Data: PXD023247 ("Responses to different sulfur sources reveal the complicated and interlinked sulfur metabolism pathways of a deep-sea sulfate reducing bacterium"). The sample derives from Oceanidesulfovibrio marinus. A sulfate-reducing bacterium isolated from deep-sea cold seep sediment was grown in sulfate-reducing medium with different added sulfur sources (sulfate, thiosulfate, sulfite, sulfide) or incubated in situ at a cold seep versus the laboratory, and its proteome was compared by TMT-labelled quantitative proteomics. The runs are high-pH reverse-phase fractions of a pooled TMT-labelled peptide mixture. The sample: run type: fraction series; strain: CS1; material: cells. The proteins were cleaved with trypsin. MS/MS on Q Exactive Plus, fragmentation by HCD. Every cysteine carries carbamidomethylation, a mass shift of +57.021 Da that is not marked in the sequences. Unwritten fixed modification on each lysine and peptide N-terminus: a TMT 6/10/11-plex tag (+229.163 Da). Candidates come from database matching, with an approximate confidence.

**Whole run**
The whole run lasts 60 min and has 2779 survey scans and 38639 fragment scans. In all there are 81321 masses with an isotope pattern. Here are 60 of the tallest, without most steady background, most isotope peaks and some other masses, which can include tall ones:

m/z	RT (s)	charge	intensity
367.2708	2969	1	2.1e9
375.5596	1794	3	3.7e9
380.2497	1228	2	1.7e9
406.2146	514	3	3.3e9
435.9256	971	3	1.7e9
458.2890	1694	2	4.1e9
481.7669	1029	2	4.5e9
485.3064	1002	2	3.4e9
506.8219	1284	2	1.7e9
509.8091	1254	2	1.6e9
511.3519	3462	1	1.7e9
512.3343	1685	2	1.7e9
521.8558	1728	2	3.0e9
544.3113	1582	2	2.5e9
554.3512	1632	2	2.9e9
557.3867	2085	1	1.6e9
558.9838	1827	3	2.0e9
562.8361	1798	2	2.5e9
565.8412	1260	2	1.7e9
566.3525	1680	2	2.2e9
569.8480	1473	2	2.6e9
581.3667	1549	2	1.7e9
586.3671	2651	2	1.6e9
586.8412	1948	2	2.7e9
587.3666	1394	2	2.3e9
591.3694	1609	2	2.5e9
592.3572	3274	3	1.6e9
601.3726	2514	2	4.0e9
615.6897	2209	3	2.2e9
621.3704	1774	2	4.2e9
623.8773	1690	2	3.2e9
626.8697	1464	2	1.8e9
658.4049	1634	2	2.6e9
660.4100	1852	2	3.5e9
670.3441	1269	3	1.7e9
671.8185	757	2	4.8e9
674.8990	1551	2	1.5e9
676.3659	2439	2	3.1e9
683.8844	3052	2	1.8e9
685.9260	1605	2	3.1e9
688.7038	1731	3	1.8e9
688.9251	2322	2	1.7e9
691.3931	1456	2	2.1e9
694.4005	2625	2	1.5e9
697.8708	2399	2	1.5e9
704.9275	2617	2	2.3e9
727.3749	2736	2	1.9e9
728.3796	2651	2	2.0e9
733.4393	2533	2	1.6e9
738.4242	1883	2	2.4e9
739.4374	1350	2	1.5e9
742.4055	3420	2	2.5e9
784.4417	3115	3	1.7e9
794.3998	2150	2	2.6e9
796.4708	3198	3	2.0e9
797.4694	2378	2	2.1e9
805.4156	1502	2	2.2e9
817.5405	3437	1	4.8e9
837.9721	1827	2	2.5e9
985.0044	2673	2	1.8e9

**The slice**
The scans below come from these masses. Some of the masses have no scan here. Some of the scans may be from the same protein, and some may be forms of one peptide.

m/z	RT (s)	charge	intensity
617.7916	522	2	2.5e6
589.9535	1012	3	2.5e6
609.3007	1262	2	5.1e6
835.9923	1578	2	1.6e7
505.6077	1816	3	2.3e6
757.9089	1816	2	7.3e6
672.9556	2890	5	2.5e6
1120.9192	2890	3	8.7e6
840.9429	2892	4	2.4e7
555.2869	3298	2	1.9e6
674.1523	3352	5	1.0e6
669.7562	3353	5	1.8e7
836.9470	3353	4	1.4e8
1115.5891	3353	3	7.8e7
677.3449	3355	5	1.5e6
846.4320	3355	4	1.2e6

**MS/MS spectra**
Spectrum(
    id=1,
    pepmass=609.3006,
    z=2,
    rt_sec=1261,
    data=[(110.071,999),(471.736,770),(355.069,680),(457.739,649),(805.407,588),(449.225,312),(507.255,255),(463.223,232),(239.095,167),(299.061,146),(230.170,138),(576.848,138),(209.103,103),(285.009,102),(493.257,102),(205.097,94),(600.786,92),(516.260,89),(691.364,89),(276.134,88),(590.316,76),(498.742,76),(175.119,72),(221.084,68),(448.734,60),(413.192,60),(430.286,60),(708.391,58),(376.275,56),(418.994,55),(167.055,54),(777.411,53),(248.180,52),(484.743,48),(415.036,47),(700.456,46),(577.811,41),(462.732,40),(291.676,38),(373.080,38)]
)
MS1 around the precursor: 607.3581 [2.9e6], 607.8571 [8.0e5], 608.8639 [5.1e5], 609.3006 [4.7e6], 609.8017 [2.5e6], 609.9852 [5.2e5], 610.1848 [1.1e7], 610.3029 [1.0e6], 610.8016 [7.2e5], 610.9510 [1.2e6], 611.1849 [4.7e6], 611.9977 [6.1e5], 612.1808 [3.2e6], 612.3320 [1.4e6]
Peptide call: TVCTNHAW
ID confidence: firm
Ions assigned:
205.097	y(1)
276.134	y(2)
413.192	y(3)
430.286	b(2)
590.316	b(3)
691.364	b(4)
805.407	b(5)
471.736	b(6)^2
507.255	b(7)^2
462.732	b(6)-H2O^2
463.223	b(6)-NH3^2
498.742	b(7)-NH3^2
777.411	a(5)
600.786	p-NH3^2
209.103	internal HA
110.071	imm H
230.170	cleaved tag

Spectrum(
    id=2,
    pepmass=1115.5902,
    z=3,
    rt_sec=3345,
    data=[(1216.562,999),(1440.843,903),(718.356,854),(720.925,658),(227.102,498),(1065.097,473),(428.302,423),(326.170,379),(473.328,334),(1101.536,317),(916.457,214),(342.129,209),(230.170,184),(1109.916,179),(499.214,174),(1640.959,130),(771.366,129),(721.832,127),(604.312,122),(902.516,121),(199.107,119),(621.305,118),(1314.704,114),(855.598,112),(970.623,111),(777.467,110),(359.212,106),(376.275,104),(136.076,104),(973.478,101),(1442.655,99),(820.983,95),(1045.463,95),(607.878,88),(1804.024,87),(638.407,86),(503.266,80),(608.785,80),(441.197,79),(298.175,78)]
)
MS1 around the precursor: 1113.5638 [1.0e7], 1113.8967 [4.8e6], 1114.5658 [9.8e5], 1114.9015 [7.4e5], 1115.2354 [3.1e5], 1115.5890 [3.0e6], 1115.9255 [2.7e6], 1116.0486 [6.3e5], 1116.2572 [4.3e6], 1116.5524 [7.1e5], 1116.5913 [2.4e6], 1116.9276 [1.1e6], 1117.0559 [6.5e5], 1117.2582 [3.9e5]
Peptide call: EGSTNPTGQDPEVYSLPEMIDILRPK
ID confidence: firm
Ions assigned:
376.275	y(1)
473.328	y(2)
855.598	y(5)
428.302	y(5)^2
970.623	y(6)
607.878	y(8)^2
1440.843	y(10)
720.925	y(10)^2
777.467	y(11)^2
1640.959	y(12)
820.983	y(12)^2
1804.024	y(13)
902.516	y(13)^2
1065.097	y(16)^2
359.212	b(1)
503.266	b(3)
604.312	b(4)
718.356	b(5)
916.457	b(7)
973.478	b(8)
1101.536	b(9)
1216.562	b(10)
1442.655	b(12)
1109.916	p-NH3^3
199.107	internal PT
227.102	internal PE
298.175	internal SLP
326.170	internal PEV
342.129	internal DPE
441.197	internal DPEV
499.214	internal PTGQD
136.076	imm Y
230.170	cleaved tag

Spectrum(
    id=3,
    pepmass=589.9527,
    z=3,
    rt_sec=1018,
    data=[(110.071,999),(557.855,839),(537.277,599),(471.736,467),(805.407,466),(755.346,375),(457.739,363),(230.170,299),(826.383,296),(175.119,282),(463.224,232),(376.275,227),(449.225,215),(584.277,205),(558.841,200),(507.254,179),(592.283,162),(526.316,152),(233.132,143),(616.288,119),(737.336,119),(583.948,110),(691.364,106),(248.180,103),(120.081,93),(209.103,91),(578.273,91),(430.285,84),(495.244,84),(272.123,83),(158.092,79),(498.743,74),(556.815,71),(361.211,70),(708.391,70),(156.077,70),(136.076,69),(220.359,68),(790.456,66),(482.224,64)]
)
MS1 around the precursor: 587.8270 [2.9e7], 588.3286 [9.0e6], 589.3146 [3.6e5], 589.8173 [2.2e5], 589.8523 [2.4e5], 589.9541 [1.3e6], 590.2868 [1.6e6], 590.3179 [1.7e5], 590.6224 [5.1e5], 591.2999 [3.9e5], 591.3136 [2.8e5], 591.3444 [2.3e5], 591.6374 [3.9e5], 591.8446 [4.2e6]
Compared with scan 1, the neutral mass is about 550.25 Da heavier. The peaks in common include scan 1's b(2), b(4), b(5), b(6)^2 and b(7)^2. Shifted by that mass: that scan's y(1) to 755.346 (y(6) here), y(2) to 826.383 (y(7) here).
Peptide call: TVCTNHAW[Dioxidation]GSAFR
ID confidence: good
Ions assigned:
175.119	y(1)
537.277	y(5)
755.346	y(6)
826.383	y(7)
482.224	y(8)^2
430.285	b(2)
691.364	b(4)
805.407	b(5)
471.736	b(6)^2
507.254	b(7)^2
616.288	b(8)^2
158.092	y(1)-NH3
737.336	y(6)-H2O
498.743	b(7)-NH3^2
583.948	p-H2O^3
584.277	p-NH3^3
209.103	internal HA
110.071	imm H
120.081	imm F
230.170	cleaved tag

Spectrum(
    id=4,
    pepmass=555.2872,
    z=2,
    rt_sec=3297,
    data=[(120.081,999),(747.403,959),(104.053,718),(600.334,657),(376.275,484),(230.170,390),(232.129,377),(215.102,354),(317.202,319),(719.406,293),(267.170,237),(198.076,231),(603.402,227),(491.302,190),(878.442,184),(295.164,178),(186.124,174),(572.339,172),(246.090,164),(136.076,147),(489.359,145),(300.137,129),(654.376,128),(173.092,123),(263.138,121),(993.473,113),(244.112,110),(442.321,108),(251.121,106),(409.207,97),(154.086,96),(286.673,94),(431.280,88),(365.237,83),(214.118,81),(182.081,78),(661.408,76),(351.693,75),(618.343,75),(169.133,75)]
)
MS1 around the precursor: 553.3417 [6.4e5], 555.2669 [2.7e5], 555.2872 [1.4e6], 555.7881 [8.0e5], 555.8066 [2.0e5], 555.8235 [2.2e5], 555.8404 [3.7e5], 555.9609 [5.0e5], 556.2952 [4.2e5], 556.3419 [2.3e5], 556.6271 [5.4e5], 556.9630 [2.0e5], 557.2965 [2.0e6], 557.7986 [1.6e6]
Peptide call: SPWFMNV
ID confidence: good
Ions assigned:
232.129	y(2)
317.202	b(1)
600.334	b(3)
747.403	b(4)
878.442	b(5)
214.118	y(2)-H2O
215.102	y(2)-NH3
572.339	a(3)
719.406	a(4)
246.090	internal MN
104.053	imm M
120.081	imm F
230.170	cleaved tag

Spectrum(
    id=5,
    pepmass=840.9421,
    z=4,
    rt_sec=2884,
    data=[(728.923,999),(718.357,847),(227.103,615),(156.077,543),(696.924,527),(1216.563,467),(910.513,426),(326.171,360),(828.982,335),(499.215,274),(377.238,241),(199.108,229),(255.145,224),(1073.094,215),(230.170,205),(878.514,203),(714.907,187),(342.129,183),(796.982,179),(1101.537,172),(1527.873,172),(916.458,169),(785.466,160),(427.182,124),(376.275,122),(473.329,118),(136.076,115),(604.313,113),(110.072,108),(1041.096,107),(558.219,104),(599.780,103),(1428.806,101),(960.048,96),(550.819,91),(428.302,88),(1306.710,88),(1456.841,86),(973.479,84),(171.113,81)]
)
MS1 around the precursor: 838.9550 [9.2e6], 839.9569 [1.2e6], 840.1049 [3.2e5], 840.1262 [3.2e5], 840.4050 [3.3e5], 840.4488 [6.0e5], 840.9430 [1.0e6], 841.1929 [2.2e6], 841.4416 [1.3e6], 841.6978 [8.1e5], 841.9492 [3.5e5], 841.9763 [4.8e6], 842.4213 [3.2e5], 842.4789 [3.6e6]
Against scan 2, this peptide measures about 15.99 Da heavier. The peaks in common include scan 2's b(5), b(7), b(8), b(9), b(10), y(1), y(2) and y(5)^2. Shifted by that mass, divided by the ion's charge: scan 2's y(10) to 1456.841, y(10)^2 to 728.923, y(11)^2 to 785.466, y(12)^2 to 828.982, y(13)^2 to 910.513.
Peptide call: EGSTNPTGQDPEVYSLPEM[Oxidation]IDILRPK
ID confidence: firm
Ions assigned:
376.275	y(1)
473.329	y(2)
428.302	y(5)^2
1456.841	y(10)
728.923	y(10)^2
785.466	y(11)^2
828.982	y(12)^2
910.513	y(13)^2
960.048	y(14)^2
1073.094	y(16)^2
604.313	b(4)
718.357	b(5)
916.458	b(7)
973.479	b(8)
1101.537	b(9)
1216.563	b(10)
696.924	y(10)-CH4SO^2
796.982	y(12)-CH4SO^2
878.514	y(13)-CH4SO^2
1041.096	y(16)-CH4SO^2
171.113	internal PT-CO
199.108	internal PT
227.103	internal PE
326.171	internal PEV
342.129	internal DPE
499.215	internal PTGQD
136.076	imm Y
230.170	cleaved tag

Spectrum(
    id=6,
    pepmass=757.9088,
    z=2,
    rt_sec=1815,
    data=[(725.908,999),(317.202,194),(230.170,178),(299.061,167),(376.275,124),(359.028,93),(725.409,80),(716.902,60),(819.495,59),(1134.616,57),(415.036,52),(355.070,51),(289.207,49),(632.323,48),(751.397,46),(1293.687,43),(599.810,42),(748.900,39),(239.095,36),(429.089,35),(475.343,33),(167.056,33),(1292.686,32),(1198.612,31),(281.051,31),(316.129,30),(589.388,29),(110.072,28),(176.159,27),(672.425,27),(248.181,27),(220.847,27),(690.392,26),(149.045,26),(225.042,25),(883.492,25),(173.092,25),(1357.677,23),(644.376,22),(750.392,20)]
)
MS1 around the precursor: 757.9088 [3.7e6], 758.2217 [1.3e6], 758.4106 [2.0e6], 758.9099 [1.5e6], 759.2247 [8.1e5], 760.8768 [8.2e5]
Peptide call: SPW[Dioxidation]FM[Oxidation]NVK
ID confidence: good
Ions assigned:
376.275	y(1)
475.343	y(2)
589.388	y(3)
883.492	y(5)
1198.612	y(7)
599.810	y(7)^2
317.202	b(1)
632.323	b(3)
672.425	y(4)-CH4SO
819.495	y(5)-CH4SO
1134.616	y(7)-CH4SO
289.207	a(1)
725.908	p-CH4SO^2
748.900	p-H2O^2
230.170	cleaved tag

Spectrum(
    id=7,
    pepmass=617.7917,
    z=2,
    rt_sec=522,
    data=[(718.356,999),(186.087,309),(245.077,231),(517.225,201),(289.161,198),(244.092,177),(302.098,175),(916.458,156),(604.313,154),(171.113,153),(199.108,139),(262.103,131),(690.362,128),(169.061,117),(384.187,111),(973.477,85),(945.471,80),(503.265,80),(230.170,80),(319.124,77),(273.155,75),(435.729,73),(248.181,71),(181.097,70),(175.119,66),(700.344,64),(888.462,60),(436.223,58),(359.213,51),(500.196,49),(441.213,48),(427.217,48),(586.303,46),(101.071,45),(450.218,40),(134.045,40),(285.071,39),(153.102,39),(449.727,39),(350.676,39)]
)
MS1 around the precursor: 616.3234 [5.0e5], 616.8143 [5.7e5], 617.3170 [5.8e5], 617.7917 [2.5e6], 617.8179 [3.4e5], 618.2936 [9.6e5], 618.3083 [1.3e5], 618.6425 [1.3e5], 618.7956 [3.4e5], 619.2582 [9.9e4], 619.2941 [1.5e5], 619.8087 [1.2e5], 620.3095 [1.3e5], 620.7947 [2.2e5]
Against scan 2, this peptide measures about 2110.18 Da lighter. The peaks in common include scan 2's b(1), b(3), b(4), b(5), b(7) and b(8).
Peptide call: EGSTNPTGQD
ID confidence: firm
Ions assigned:
134.045	y(1)
262.103	y(2)
319.124	y(3)
517.225	y(5)
359.213	b(1)
503.265	b(3)
604.313	b(4)
718.356	b(5)
916.458	b(7)
973.477	b(8)
244.092	y(2)-H2O
245.077	y(2)-NH3
302.098	y(3)-NH3
500.196	y(5)-NH3
586.303	b(4)-H2O
700.344	b(5)-H2O
690.362	a(5)
888.462	a(7)
171.113	internal PT-CO
181.097	internal PT-H2O
186.087	internal GQ
199.108	internal PT
384.187	internal PTGQ
101.071	imm Q
230.170	cleaved tag

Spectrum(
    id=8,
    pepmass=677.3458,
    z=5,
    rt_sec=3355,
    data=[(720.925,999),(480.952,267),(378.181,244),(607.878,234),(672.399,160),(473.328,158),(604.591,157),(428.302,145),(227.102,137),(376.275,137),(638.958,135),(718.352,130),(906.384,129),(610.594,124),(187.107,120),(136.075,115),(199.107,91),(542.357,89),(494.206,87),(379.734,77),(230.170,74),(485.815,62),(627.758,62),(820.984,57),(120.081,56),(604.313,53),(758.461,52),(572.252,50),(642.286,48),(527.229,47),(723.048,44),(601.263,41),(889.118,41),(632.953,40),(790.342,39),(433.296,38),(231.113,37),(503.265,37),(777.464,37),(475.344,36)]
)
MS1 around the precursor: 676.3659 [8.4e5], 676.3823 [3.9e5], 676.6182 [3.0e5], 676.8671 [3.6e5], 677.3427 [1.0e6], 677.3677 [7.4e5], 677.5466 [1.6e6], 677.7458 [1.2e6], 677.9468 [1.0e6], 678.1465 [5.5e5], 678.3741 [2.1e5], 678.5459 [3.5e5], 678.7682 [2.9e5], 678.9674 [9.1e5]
Relative to scan 2, this peptide measures about 37.94 Da heavier. Recurring here: scan 2's b(5), y(1), y(2), y(5)^2, y(8)^2, y(10)^2, y(11)^2 and y(12)^2.
Peptide call: EGSTNPTGQDPEVYSLPEMIDILRPK, carrying a calcium ion in place of two protons (+37.947 Da) at an undetermined site
ID confidence: good
Ions assigned:
376.275	y(1)
473.328	y(2)
428.302	y(5)^2
485.815	y(6)^2
542.357	y(7)^2
607.878	y(8)^2
672.399	y(9)^2
720.925	y(10)^2
480.952	y(10)^3
777.464	y(11)^2
820.984	y(12)^2
889.118	y(21)^3
503.265	b(3)
604.313	b(4)
718.352	b(5)
199.107	internal PT
227.102	internal PE
136.075	imm Y
230.170	cleaved tag

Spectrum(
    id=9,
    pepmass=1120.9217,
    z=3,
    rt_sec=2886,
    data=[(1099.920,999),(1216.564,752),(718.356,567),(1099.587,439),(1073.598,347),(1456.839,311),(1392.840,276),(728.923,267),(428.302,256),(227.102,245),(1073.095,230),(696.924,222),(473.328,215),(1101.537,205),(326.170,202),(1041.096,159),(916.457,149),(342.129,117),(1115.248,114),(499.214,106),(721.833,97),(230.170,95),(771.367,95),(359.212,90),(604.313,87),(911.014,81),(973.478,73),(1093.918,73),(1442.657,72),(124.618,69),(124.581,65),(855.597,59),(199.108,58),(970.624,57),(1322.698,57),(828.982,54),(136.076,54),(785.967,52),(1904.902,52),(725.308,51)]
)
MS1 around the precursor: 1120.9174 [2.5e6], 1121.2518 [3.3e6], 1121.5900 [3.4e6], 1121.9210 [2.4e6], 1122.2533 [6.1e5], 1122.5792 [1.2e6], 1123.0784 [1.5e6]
Same neutral mass as scan 5, at another charge and at about the same time. Shared peaks include that scan's b(9), b(10), y(2), y(5)^2, y(10), y(10)^2, y(12)^2 and y(16)^2.
Peptide call: EGSTNPTGQDPEVYSLPEM[Oxidation]IDILRPK
ID confidence: firm
Ions assigned:
473.328	y(2)
855.597	y(5)
428.302	y(5)^2
970.624	y(6)
1456.839	y(10)
728.923	y(10)^2
828.982	y(12)^2
1073.095	y(16)^2
359.212	b(1)
604.313	b(4)
718.356	b(5)
916.457	b(7)
973.478	b(8)
1101.537	b(9)
1216.564	b(10)
1442.657	b(12)
1904.902	b(16)
1392.840	y(10)-CH4SO
696.924	y(10)-CH4SO^2
1041.096	y(16)-CH4SO^2
1099.587	p-CH4SO^3
1115.248	p-NH3^3
199.108	internal PT
227.102	internal PE
326.170	internal PEV
342.129	internal DPE
499.214	internal PTGQD
136.076	imm Y
230.170	cleaved tag
1073.598	y(16)^2+i
1099.920	p-CH4SO^3+i

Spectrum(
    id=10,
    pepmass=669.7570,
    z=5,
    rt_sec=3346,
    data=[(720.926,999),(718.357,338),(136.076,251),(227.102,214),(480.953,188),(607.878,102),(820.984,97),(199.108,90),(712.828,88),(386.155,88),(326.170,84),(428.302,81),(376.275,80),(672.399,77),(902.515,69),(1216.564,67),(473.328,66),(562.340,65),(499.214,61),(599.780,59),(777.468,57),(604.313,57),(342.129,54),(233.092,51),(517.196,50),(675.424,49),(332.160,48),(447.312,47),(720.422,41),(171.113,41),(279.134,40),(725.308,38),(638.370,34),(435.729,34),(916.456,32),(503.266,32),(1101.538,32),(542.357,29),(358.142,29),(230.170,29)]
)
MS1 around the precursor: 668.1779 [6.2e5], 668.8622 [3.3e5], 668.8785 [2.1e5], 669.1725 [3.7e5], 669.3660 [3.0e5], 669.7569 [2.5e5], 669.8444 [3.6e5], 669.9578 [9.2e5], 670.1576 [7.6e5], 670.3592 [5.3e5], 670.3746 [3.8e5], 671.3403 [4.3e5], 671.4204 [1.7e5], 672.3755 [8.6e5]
Same neutral mass as scan 2, at another charge and at about the same time. The peaks in common include scan 2's y(1), y(2), y(5)^2, y(8)^2, y(10)^2, y(11)^2, y(12)^2 and y(13)^2.
Peptide call: EGSTNPTGQDPEVYSLPEMIDILRPK
ID confidence: firm
Ions assigned:
376.275	y(1)
473.328	y(2)
428.302	y(5)^2
542.357	y(7)^2
607.878	y(8)^2
672.399	y(9)^2
720.926	y(10)^2
480.953	y(10)^3
777.468	y(11)^2
820.984	y(12)^2
902.515	y(13)^2
503.266	b(3)
604.313	b(4)
718.357	b(5)
916.456	b(7)
1101.538	b(9)
1216.564	b(10)
171.113	internal PT-CO
199.108	internal PT
227.102	internal PE
326.170	internal PEV
342.129	internal DPE
358.142	internal PEM
499.214	internal PTGQD
136.076	imm Y
230.170	cleaved tag

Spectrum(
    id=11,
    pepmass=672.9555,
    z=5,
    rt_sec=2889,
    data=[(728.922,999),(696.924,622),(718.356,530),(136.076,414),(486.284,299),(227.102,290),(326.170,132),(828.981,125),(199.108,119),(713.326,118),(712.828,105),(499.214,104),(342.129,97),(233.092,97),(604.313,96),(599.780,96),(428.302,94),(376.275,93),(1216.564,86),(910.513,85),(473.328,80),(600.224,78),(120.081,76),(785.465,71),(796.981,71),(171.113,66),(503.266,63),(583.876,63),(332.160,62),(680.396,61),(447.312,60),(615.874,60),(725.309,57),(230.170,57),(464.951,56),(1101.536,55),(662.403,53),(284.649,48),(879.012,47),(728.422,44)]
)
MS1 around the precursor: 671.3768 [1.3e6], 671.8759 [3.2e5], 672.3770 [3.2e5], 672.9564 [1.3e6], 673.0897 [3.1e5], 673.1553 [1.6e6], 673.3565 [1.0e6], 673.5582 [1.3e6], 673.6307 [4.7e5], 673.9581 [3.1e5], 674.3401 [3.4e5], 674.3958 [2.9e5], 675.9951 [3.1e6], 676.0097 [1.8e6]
The same neutral mass as scan 5, in a different charge state and at about the same time. The peaks in common include scan 5's b(10), y(1), y(2), y(5)^2, y(10)^2, y(11)^2, y(12)^2 and y(13)^2.
Peptide call: EGSTNPTGQDPEVYSLPEM[Oxidation]IDILRPK
ID confidence: firm
Ions assigned:
376.275	y(1)
473.328	y(2)
428.302	y(5)^2
615.874	y(8)^2
680.396	y(9)^2
728.922	y(10)^2
486.284	y(10)^3
785.465	y(11)^2
828.981	y(12)^2
910.513	y(13)^2
503.266	b(3)
604.313	b(4)
718.356	b(5)
1101.536	b(9)
1216.564	b(10)
583.876	y(8)-CH4SO^2
696.924	y(10)-CH4SO^2
796.981	y(12)-CH4SO^2
171.113	internal PT-CO
199.108	internal PT
227.102	internal PE
326.170	internal PEV
342.129	internal DPE
499.214	internal PTGQD
136.076	imm Y
230.170	cleaved tag

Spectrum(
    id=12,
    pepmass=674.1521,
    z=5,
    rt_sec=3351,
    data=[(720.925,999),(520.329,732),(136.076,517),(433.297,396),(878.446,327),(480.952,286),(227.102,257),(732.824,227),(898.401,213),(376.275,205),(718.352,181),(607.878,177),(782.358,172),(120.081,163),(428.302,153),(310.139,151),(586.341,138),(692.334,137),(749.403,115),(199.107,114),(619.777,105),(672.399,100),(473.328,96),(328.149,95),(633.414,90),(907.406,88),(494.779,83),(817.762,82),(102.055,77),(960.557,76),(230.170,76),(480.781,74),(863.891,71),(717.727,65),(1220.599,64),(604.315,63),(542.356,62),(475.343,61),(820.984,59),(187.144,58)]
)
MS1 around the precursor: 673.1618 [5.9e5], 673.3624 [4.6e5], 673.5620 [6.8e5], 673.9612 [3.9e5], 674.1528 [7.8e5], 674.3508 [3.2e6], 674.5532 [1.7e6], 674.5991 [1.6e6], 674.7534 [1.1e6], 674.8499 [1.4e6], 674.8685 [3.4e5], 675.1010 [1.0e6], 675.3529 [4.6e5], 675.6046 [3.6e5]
Peptide call: EGSTNPTGQDPEVYSLPEMIDILRPK with a sodium ion in place of a proton (+21.982 Da) (unlocalised)
ID confidence: tentative
Ions assigned:
376.275	y(1)
473.328	y(2)
428.302	y(5)^2
542.356	y(7)^2
607.878	y(8)^2
672.399	y(9)^2
720.925	y(10)^2
480.952	y(10)^3
820.984	y(12)^2
817.762	y(19)^3
604.315	b(4)
718.352	b(5)
199.107	internal PT
227.102	internal PE
102.055	imm E
136.076	imm Y
230.170	cleaved tag

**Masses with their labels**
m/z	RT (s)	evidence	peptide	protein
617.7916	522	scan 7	EGSTNPTGQD	2Fe-2S iron-sulfur cluster binding domain-containing protein (A0ABX6NH41)
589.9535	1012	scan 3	TVCTNHAW[Dioxidation]GSAFR	2Fe-2S iron-sulfur cluster binding domain-containing protein (A0ABX6NH41)
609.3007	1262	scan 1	TVCTNHAW	2Fe-2S iron-sulfur cluster binding domain-containing protein (A0ABX6NH41)
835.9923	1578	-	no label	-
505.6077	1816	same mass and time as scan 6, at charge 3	SPW[Dioxidation]FM[Oxidation]NVK	2Fe-2S iron-sulfur cluster binding domain-containing protein (A0ABX6NH41)
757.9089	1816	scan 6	SPW[Dioxidation]FM[Oxidation]NVK	2Fe-2S iron-sulfur cluster binding domain-containing protein (A0ABX6NH41)
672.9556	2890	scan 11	EGSTNPTGQDPEVYSLPEM[Oxidation]IDILRPK	2Fe-2S iron-sulfur cluster binding domain-containing protein (A0ABX6NH41)
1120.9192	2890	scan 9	EGSTNPTGQDPEVYSLPEM[Oxidation]IDILRPK	2Fe-2S iron-sulfur cluster binding domain-containing protein (A0ABX6NH41)
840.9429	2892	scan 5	EGSTNPTGQDPEVYSLPEM[Oxidation]IDILRPK	2Fe-2S iron-sulfur cluster binding domain-containing protein (A0ABX6NH41)
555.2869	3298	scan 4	SPWFMNV	2Fe-2S iron-sulfur cluster binding domain-containing protein (A0ABX6NH41)
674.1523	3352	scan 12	EGSTNPTGQDPEVYSLPEMIDILRPK plus a sodium ion in place of a proton (+21.982 Da), site not determined (only a guess)	2Fe-2S iron-sulfur cluster binding domain-containing protein (A0ABX6NH41), if the peptide is right
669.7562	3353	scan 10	EGSTNPTGQDPEVYSLPEMIDILRPK	2Fe-2S iron-sulfur cluster binding domain-containing protein (A0ABX6NH41)
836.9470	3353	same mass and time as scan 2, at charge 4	EGSTNPTGQDPEVYSLPEMIDILRPK	2Fe-2S iron-sulfur cluster binding domain-containing protein (A0ABX6NH41)
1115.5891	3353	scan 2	EGSTNPTGQDPEVYSLPEMIDILRPK	2Fe-2S iron-sulfur cluster binding domain-containing protein (A0ABX6NH41)
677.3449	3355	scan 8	EGSTNPTGQDPEVYSLPEMIDILRPK with a calcium ion in place of two protons (+37.947 Da); the site is not settled	2Fe-2S iron-sulfur cluster binding domain-containing protein (A0ABX6NH41)
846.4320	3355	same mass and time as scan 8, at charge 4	EGSTNPTGQDPEVYSLPEMIDILRPK, carrying a calcium ion in place of two protons (+37.947 Da) at an undetermined site	2Fe-2S iron-sulfur cluster binding domain-containing protein (A0ABX6NH41)

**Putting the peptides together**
- Scans 1, 2, 3, 4, 5, 6, 7, 8, 9, 10 and 11: 6 peptides of 2Fe-2S iron-sulfur cluster binding domain-containing protein (E8L03_11880, A0ABX6NH41). These scans cover residues 461-468, 521-533 and 570-595 of its 907 residues. Scan 12 may belong here too.